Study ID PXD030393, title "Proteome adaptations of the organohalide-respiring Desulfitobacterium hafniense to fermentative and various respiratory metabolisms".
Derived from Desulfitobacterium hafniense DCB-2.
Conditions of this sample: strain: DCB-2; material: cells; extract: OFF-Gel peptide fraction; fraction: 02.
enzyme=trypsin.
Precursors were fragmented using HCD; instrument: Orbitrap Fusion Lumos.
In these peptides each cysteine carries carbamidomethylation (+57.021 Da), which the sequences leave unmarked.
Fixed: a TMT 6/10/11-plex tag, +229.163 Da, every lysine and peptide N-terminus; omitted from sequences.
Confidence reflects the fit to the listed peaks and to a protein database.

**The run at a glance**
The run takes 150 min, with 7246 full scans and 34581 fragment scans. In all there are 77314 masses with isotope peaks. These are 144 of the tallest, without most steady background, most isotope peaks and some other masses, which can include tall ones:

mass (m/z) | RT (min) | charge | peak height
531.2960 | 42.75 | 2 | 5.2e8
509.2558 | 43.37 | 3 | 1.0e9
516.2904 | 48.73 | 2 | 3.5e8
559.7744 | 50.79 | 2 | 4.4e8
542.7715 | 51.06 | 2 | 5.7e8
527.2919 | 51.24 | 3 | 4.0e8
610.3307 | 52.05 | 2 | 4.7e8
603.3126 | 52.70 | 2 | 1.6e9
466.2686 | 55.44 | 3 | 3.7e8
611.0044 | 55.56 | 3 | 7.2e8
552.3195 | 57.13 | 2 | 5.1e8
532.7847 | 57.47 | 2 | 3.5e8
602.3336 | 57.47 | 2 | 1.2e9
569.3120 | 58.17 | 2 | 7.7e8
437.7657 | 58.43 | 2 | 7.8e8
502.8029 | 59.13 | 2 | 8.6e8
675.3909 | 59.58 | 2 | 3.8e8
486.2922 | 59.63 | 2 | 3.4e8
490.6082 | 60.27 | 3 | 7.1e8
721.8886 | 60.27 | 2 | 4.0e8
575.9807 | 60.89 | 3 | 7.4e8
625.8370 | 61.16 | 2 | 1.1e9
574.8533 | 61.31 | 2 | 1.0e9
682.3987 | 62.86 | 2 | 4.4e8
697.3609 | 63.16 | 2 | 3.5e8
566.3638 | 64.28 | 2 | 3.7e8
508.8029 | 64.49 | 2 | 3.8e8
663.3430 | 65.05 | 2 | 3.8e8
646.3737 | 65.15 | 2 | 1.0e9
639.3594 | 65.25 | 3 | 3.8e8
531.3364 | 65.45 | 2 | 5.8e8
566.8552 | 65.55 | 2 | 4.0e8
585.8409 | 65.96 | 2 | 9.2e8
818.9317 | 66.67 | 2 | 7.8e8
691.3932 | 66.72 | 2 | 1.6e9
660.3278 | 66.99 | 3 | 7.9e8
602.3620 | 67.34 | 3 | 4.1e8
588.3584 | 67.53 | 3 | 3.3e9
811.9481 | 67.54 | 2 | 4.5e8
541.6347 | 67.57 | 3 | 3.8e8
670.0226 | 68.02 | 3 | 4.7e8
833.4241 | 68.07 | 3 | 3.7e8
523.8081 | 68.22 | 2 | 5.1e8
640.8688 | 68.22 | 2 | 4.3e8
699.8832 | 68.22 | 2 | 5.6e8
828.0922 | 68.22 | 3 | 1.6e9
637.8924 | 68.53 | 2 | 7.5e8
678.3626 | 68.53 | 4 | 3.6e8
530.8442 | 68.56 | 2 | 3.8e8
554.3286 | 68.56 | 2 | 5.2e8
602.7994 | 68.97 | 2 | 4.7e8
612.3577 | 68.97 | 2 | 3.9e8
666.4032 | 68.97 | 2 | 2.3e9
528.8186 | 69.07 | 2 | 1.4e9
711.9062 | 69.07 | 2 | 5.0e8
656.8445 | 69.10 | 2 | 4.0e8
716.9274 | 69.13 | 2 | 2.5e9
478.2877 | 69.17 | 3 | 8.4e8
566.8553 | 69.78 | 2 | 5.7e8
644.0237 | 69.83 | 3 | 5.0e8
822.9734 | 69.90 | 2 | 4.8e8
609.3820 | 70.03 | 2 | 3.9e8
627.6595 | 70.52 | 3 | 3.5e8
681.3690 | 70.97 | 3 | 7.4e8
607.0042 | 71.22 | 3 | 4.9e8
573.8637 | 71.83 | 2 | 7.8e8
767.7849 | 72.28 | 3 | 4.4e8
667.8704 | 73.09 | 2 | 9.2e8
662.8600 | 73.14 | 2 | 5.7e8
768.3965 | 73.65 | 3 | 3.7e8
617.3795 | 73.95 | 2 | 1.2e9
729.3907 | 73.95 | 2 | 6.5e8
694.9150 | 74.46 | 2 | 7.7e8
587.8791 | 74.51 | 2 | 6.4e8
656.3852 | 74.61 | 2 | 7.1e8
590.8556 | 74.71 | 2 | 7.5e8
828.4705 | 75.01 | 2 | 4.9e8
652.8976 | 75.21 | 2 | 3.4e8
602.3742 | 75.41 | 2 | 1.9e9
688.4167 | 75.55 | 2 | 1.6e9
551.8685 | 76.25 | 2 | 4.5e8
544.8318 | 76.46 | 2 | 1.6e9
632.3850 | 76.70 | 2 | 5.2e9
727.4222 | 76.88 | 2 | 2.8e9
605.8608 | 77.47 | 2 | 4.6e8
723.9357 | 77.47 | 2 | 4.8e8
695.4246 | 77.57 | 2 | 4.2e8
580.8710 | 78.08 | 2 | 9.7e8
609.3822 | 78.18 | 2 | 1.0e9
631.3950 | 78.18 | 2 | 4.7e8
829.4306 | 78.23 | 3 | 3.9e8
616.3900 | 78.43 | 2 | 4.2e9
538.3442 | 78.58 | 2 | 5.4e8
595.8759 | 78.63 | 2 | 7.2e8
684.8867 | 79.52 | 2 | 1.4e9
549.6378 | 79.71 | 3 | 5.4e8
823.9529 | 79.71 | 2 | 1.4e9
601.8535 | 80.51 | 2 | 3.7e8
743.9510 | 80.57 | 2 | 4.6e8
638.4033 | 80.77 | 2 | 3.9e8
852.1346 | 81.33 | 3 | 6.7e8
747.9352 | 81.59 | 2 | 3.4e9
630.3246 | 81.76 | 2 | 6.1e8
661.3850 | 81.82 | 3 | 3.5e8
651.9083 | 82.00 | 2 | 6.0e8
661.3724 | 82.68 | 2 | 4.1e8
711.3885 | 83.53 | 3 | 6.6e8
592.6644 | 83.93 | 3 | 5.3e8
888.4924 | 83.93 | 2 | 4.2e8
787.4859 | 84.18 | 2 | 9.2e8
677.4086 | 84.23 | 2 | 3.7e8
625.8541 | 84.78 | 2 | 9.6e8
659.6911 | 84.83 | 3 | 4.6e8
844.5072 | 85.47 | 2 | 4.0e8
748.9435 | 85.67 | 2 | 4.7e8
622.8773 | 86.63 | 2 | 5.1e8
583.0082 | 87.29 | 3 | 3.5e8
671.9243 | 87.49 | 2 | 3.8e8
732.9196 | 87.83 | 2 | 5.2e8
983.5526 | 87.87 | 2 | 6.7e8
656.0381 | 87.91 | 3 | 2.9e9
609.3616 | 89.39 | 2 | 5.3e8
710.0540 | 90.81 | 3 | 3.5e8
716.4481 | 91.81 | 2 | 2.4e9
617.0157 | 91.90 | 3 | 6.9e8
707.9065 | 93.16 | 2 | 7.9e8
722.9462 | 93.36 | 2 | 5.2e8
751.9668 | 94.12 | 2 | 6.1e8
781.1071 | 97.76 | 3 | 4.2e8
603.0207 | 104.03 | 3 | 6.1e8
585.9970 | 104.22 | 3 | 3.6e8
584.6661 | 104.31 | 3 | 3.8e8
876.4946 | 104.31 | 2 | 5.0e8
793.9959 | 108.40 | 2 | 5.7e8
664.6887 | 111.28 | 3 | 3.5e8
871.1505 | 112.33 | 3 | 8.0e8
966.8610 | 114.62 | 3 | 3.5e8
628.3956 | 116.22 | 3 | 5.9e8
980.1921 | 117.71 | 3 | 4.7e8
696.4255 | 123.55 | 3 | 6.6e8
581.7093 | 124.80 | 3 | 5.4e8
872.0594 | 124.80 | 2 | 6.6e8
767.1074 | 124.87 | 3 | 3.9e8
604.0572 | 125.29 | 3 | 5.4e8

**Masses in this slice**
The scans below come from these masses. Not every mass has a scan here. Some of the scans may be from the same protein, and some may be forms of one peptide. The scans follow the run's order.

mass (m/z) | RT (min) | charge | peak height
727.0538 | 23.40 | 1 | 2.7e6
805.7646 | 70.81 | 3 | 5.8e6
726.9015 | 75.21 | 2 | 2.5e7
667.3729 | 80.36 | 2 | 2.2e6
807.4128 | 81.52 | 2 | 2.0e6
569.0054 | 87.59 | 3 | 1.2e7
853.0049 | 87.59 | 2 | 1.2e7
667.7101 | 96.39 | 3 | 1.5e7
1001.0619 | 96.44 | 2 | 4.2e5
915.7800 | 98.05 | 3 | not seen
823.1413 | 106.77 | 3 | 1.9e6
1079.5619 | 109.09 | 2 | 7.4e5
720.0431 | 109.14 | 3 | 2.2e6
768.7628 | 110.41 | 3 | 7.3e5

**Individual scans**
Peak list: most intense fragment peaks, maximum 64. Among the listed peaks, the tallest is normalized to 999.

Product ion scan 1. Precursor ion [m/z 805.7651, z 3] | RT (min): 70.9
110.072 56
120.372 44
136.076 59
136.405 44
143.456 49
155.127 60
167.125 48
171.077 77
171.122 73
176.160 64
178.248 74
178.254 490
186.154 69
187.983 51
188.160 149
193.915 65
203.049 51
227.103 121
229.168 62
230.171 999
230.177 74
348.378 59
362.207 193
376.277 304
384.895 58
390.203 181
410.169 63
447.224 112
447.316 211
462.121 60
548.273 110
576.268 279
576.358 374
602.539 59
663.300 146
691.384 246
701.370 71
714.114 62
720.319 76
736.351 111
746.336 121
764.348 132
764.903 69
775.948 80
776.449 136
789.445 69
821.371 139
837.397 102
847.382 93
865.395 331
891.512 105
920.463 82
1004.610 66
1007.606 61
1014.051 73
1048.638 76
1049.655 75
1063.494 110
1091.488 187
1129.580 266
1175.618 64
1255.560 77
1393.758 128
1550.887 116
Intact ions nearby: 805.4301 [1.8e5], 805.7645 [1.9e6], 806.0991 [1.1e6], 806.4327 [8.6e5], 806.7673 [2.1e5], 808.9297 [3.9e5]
Proposed peptide: CGESTTPEYIKDEAK (prob. 99%)
Annotation: 376.277: y1, 447.316: y2, 576.358: y3, 691.384: y4, 1048.638: y5, 1550.887: y9, 775.948: y9^2, 390.203: b1, 447.224: b2, 576.268: b3, 663.300: b4, 764.348: b5, 865.395: b6, 1091.488: b8, 920.463: b12^2, 746.336: b5-H2O, 847.382: b6-H2O, 362.207: a1, 548.273: a3, 736.351: a5, 837.397: a6, 1063.494: a8, 227.103: int. PE, 136.076: imm(Y), 230.171: tag ion, 776.449: y9^2+i

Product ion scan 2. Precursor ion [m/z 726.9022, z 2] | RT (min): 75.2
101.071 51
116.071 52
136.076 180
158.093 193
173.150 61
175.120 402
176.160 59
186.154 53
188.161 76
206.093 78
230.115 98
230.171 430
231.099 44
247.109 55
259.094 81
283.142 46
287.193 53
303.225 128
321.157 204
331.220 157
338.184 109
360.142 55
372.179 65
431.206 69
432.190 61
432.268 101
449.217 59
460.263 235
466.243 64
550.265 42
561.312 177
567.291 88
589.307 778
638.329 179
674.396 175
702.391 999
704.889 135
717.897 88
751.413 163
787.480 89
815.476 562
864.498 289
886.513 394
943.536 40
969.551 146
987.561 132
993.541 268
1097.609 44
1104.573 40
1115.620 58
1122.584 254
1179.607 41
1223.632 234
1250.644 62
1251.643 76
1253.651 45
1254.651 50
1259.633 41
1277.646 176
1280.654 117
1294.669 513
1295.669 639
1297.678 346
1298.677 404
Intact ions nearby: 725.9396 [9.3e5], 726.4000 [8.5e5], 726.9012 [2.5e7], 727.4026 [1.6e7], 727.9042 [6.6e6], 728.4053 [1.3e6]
Proposed peptide: TEELIATQYR (prob. 99%)
Annotation: 175.120: y1, 338.184: y2, 466.243: y3, 567.291: y4, 638.329: y5, 751.413: y6, 864.498: y7, 993.541: y8, 1122.584: y9, 331.220: b1, 460.263: b2, 589.307: b3, 702.391: b4, 815.476: b5, 886.513: b6, 987.561: b7, 1115.620: b8, 158.093: y1-NH3, 321.157: y2-NH3, 449.217: y3-NH3, 550.265: y4-NH3, 1104.573: y9-H2O, 969.551: b7-H2O, 1097.609: b8-H2O, 303.225: a1, 432.268: a2, 561.312: a3, 674.396: a4, 787.480: a5, 717.897: parent-H2O^2, 230.115: int. TQ, 231.099: int. EE-CO, 259.094: int. EE, 372.179: int. EEL, 101.071: imm(Q), 136.076: imm(Y), 230.171: tag ion

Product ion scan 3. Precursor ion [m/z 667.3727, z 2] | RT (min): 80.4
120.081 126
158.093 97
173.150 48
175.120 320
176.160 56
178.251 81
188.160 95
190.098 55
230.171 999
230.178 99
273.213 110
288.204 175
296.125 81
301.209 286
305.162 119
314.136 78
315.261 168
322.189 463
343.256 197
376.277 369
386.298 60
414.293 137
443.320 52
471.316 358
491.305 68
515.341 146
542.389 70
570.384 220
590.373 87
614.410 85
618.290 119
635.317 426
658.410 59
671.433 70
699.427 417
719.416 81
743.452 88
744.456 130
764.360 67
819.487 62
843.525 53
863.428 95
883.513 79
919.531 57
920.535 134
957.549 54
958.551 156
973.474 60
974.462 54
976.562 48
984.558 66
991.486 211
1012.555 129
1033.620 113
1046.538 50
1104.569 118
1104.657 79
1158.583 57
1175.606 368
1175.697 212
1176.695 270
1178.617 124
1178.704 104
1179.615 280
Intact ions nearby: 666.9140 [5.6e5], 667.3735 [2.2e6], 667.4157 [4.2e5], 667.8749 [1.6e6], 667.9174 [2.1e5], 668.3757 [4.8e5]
Proposed peptide: IQVEPSEFR (prob. 99%)
Annotation: 175.120: y1, 322.189: y2, 635.317: y5, 764.360: y6, 863.428: y7, 991.486: y8, 343.256: b1, 471.316: b2, 570.384: b3, 699.427: b4, 883.513: b6, 1012.555: b7, 158.093: y1-NH3, 305.162: y2-NH3, 618.290: y5-NH3, 973.474: y8-H2O, 974.462: y8-NH3, 315.261: a1, 443.320: a2, 542.389: a3, 671.433: a4, 984.558: a7, 296.125: int. EPS-H2O, 314.136: int. EPS, 120.081: imm(F), 230.171: tag ion

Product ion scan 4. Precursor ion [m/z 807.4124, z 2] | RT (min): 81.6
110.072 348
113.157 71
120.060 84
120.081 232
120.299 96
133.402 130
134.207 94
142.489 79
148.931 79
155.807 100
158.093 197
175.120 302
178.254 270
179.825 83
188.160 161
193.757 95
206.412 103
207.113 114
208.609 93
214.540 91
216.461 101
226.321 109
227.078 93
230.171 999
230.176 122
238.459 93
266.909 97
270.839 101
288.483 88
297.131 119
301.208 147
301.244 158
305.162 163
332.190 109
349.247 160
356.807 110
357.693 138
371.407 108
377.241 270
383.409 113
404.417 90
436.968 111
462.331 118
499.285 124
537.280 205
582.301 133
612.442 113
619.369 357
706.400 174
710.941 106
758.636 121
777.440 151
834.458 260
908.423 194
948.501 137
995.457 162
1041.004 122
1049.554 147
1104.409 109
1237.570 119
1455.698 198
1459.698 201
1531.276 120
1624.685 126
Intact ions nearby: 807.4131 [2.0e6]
Proposed peptide: FLESAGNEQSFR (prob. 99%)
Annotation: 175.120: y1, 537.280: y4, 908.423: y8, 995.457: y9, 377.241: b1, 619.369: b3, 706.400: b4, 777.440: b5, 834.458: b6, 948.501: b7, 158.093: y1-NH3, 305.162: y2-NH3, 349.247: a1, 462.331: a2, 120.081: imm(F), 230.171: tag ion

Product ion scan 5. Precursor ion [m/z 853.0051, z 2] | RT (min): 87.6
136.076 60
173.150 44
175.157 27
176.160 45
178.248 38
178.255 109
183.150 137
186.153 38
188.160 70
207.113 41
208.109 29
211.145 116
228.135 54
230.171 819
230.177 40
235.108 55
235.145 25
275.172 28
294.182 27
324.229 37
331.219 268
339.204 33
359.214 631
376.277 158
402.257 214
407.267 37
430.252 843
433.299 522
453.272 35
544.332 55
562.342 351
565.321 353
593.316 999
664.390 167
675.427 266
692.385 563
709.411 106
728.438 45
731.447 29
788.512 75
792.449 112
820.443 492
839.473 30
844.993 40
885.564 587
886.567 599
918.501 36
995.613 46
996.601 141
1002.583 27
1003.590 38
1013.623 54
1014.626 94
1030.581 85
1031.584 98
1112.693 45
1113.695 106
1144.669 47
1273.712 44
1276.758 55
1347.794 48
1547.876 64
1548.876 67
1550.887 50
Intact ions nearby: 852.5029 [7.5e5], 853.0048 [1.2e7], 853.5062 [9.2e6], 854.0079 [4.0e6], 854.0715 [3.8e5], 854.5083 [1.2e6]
Proposed peptide: EAYVQPIIEGK (prob. 99%)
Annotation: 376.277: y1, 433.299: y2, 562.342: y3, 675.427: y4, 788.512: y5, 885.564: y6, 1013.623: y7, 1112.693: y8, 359.214: b1, 430.252: b2, 593.316: b3, 692.385: b4, 820.443: b5, 1030.581: b7, 544.332: y3-H2O, 995.613: y7-H2O, 996.601: y7-NH3, 331.219: a1, 402.257: a2, 565.321: a3, 664.390: a4, 792.449: a5, 1002.583: a7, 183.150: int. PI-CO, 207.113: int. AY-CO, 211.145: int. PI, 228.135: int. VQ, 235.108: int. AY, 324.229: int. PII, 339.204: int. QPI, 453.272: int. PIIE, 136.076: imm(Y), 230.171: tag ion, 886.567: y6+i, 1031.584: b7+i

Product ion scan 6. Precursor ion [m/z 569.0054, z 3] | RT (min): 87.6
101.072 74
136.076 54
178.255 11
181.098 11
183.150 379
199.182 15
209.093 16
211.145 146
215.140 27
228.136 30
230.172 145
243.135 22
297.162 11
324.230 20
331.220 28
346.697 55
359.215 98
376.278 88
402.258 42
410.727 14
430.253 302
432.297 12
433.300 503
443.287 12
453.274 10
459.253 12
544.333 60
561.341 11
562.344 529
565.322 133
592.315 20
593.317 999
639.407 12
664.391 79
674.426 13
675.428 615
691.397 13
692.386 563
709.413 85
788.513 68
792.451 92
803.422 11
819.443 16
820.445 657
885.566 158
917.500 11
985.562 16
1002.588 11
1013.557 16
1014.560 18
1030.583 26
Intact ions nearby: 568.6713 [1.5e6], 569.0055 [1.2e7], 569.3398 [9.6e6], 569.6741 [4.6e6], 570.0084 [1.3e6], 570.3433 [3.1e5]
Same neutral mass as scan 5, at another charge and at about the same time. The peaks in common include that scan's b5, b7, y1, y2, y3, y4, y5 and y6.
Proposed peptide: EAYVQPIIEGK (prob. 99%)
Annotation: 376.278: y1, 433.300: y2, 562.344: y3, 675.428: y4, 788.513: y5, 885.566: y6, 443.287: y6^2, 359.215: b1, 430.253: b2, 593.317: b3, 692.386: b4, 820.445: b5, 917.500: b6, 1030.583: b7, 544.333: y3-H2O, 803.422: b5-NH3, 1013.557: b7-NH3, 331.220: a1, 402.258: a2, 565.322: a3, 664.391: a4, 792.451: a5, 1002.588: a7, 183.150: int. PI-CO, 211.145: int. PI, 215.140: int. IE-CO, 228.136: int. VQ, 243.135: int. IE, 324.230: int. PII, 453.274: int. PIIE, 101.072: imm(Q), 136.076: imm(Y), 230.172: tag ion, 1014.560: b7-NH3+i

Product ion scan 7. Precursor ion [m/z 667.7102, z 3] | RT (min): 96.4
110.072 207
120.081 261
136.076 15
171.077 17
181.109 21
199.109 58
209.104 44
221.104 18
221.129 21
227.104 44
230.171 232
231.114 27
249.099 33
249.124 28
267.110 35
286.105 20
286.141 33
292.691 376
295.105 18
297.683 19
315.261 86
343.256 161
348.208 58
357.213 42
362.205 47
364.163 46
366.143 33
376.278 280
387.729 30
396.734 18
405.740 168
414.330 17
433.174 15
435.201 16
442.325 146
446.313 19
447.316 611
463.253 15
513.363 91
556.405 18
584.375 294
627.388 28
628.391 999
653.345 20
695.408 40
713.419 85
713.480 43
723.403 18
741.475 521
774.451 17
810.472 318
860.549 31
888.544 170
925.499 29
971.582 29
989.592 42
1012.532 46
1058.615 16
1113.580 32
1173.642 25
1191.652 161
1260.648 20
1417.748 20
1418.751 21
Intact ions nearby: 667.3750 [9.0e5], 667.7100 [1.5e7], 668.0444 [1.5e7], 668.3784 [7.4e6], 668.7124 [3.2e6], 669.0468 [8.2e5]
Proposed peptide: IVADIFTSDPEHAK (prob. 99%)
Annotation: 376.278: y1, 447.316: y2, 584.375: y3, 292.691: y3^2, 713.419: y4, 357.213: y4^2, 810.472: y5, 405.740: y5^2, 925.499: y6, 463.253: y6^2, 1012.532: y7, 1113.580: y8, 1260.648: y9, 343.256: b1, 442.325: b2, 513.363: b3, 628.391: b4, 741.475: b5, 888.544: b6, 989.592: b7, 1191.652: b9, 1417.748: b11, 695.408: y4-H2O, 348.208: y4-H2O^2, 396.734: y5-H2O^2, 971.582: b7-H2O, 1058.615: b8-H2O, 1173.642: b9-H2O, 315.261: a1, 414.330: a2, 713.480: a5, 860.549: a6, 181.109: int. HA-CO, 199.109: int. PE-CO, 209.104: int. HA, 221.129: int. FT-CO, 227.104: int. PE, 231.114: int. FT-H2O, 249.099: int. EH-H2O, 249.124: int. FT, 267.110: int. EH, 286.141: int. VAD, 364.163: int. PEH, 435.201: int. PEHA, 110.072: imm(H), 120.081: imm(F), 230.171: tag ion, 1418.751: b11+i

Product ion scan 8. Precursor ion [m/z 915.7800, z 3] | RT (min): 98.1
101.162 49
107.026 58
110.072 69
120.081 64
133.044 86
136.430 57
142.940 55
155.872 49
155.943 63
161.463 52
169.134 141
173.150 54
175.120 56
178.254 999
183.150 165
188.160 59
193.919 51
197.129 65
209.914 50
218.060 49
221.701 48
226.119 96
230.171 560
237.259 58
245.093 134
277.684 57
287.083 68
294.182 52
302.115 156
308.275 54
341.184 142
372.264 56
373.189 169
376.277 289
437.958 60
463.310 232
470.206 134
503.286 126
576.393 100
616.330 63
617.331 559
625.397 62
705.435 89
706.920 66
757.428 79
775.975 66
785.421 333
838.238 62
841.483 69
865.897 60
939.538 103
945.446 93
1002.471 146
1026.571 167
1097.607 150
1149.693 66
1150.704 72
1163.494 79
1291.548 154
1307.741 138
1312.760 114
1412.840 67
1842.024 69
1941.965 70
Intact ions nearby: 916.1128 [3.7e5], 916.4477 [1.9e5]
Proposed peptide: CLNPACGCEM(ox)PLASSFELSK (prob. 99%)
Annotation: 376.277: y1, 463.310: y2, 576.393: y3, 705.435: y4, 939.538: y6, 1026.571: y7, 1097.607: y8, 1307.741: y10, 503.286: b2, 617.331: b3, 785.421: b5, 945.446: b6, 1002.471: b7, 1291.548: b9, 757.428: a5, 120.081: imm(F), 133.044: imm(C(cam)), 230.171: tag ion

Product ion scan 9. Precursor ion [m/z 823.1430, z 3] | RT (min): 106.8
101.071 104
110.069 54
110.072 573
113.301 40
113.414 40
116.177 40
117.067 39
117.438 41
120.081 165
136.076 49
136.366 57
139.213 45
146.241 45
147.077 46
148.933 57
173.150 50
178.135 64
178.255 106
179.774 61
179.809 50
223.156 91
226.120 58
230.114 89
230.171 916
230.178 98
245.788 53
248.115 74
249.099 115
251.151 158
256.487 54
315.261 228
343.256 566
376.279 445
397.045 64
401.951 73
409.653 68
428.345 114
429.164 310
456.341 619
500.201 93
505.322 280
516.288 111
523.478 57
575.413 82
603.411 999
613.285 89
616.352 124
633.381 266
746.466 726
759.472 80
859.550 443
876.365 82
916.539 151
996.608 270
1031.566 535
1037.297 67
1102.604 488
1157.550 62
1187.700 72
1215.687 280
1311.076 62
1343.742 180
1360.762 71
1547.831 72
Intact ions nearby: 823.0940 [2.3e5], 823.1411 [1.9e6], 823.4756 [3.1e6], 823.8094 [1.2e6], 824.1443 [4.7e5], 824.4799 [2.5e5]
Proposed peptide: LIFPTDDALQQHLLQEK (prob. 99%)
Annotation: 376.279: y1, 505.322: y2, 633.381: y3, 746.466: y4, 859.550: y5, 996.608: y6, 343.256: b1, 456.341: b2, 603.411: b3, 916.539: b6, 1031.566: b7, 1102.604: b8, 1215.687: b9, 1343.742: b10, 616.352: y3-NH3, 315.261: a1, 428.345: a2, 575.413: a3, 1187.700: a9, 223.156: int. HL-CO, 251.151: int. HL, 429.164: int. PTDD, 500.201: int. PTDDA, 613.285: int. PTDDAL, 101.071: imm(Q), 110.072: imm(H), 120.081: imm(F), 230.171: tag ion

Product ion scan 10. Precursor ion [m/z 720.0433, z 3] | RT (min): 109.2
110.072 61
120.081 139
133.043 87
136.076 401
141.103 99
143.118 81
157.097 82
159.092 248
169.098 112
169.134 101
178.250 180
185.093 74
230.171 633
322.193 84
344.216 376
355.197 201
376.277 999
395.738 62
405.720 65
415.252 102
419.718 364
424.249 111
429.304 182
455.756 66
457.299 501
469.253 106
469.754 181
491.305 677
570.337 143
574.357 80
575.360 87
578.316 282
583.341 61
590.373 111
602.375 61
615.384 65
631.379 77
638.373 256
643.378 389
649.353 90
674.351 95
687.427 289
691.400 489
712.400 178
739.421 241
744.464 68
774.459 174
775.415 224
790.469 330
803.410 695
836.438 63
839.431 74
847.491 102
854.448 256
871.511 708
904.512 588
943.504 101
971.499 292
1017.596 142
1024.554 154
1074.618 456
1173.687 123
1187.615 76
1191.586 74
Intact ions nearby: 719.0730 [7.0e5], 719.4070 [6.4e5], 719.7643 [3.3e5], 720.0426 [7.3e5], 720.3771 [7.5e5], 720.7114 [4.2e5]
Proposed peptide: NIWCPAYGLDTFDK (prob. 99%)
Annotation: 376.277: y1, 491.305: y2, 638.373: y3, 739.421: y4, 854.448: y5, 1024.554: y7, 1187.615: y8, 344.216: b1, 457.299: b2, 643.378: b3, 803.410: b4, 971.499: b6, 1191.586: b8, 836.438: y5-H2O, 429.304: a2, 615.384: a3, 775.415: a4, 943.504: a6, 141.103: int. PA-CO, 169.098: int. PA, 120.081: imm(F), 133.043: imm(C(cam)), 136.076: imm(Y), 159.092: imm(W), 230.171: tag ion

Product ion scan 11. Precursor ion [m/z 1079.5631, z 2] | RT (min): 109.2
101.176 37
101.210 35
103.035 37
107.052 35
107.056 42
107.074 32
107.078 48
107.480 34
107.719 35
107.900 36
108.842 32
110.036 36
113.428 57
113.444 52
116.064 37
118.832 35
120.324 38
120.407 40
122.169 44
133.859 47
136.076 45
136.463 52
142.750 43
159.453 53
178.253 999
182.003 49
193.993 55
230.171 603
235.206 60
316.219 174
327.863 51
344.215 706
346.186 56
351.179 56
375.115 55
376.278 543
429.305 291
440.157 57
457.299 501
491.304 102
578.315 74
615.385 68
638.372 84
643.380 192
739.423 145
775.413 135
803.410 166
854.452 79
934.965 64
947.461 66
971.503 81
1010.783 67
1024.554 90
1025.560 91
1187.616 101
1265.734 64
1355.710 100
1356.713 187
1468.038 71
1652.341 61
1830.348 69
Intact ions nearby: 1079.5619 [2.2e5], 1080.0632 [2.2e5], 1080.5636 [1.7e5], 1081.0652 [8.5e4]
The same neutral mass as scan 10, at another charge and at about the same time. Shared peaks include scan 10's b6, y1, y2, y3, y4, y5, y7 and y8.
Proposed peptide: NIWCPAYGLDTFDK (prob. 99%)
Annotation: 376.278: y1, 491.304: y2, 638.372: y3, 739.423: y4, 854.452: y5, 1024.554: y7, 1187.616: y8, 1355.710: y10, 344.215: b1, 457.299: b2, 643.380: b3, 803.410: b4, 971.503: b6, 316.219: a1, 429.305: a2, 615.385: a3, 775.413: a4, 136.076: imm(Y), 230.171: tag ion, 1025.560: y7+i

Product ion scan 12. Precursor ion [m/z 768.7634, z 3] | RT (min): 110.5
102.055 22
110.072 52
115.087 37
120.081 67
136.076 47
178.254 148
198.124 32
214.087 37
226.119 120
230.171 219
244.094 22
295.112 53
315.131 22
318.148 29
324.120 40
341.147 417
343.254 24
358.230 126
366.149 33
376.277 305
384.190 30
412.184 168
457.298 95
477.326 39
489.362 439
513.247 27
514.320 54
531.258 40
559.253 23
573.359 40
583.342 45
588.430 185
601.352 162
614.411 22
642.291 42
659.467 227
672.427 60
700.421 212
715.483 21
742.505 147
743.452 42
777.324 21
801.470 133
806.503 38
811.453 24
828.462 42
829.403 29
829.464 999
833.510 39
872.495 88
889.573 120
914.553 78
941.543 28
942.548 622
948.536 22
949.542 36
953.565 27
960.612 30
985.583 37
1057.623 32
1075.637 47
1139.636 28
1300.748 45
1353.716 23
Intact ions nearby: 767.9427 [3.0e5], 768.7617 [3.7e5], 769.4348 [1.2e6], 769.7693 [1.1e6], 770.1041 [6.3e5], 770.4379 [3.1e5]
Proposed peptide: ISALEEIAYHN(deam)GWITK (prob. 70%)
Annotation: 376.277: y1, 477.326: y2, 833.510: y5, 948.536: y6, 343.254: b1, 614.411: b4, 743.452: b5, 872.495: b6, 985.583: b7, 102.055: imm(E), 110.072: imm(H), 136.076: imm(Y), 230.171: tag ion

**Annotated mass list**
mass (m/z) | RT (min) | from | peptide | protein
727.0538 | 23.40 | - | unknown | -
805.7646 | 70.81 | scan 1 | CGESTTPEYIKDEAK | DUF1156 domain-containing protein (B8FV57)
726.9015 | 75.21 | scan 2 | TEELIATQYR | DUF1156 domain-containing protein (B8FV57)
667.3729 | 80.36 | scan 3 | IQVEPSEFR | Trigger factor domain protein (B8FW02)
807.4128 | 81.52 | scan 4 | FLESAGNEQSFR | Trigger factor domain protein (B8FW02)
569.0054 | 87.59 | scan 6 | EAYVQPIIEGK | DUF1156 domain-containing protein (B8FV57)
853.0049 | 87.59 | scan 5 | EAYVQPIIEGK | DUF1156 domain-containing protein (B8FV57)
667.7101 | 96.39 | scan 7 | IVADIFTSDPEHAK | DUF1156 domain-containing protein (B8FV57)
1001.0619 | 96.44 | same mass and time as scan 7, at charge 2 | IVADIFTSDPEHAK | DUF1156 domain-containing protein (B8FV57)
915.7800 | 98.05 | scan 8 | CLNPACGCEM(ox)PLASSFELSK | DUF1156 domain-containing protein (B8FV57)
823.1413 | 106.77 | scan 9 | LIFPTDDALQQHLLQEK | Trigger factor domain protein (B8FW02)
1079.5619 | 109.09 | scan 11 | NIWCPAYGLDTFDK | DUF1156 domain-containing protein (B8FV57)
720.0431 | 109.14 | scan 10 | NIWCPAYGLDTFDK | DUF1156 domain-containing protein (B8FV57)
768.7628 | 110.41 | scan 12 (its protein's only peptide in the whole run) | ISALEEIAYHN(deam)GWITK (uncertain) | Glucose-1-phosphate thymidylyltransferase (B8FWH6), if the peptide is right (rests on one peptide)

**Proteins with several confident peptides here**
- Scans 1, 2, 5, 6, 7, 8, 10 and 11: 6 peptides of DUF1156 domain-containing protein (Dhaf_0638, B8FV57). These scans cover residues 234-253, 258-268, 297-311, 362-375, 549-558 and 839-852 of its 906 residues.
- Scans 3, 4 and 9: 3 peptides of Trigger factor domain protein (Dhaf_0724, B8FW02). These scans cover residues 258-266 and 272-300 of its 319 residues.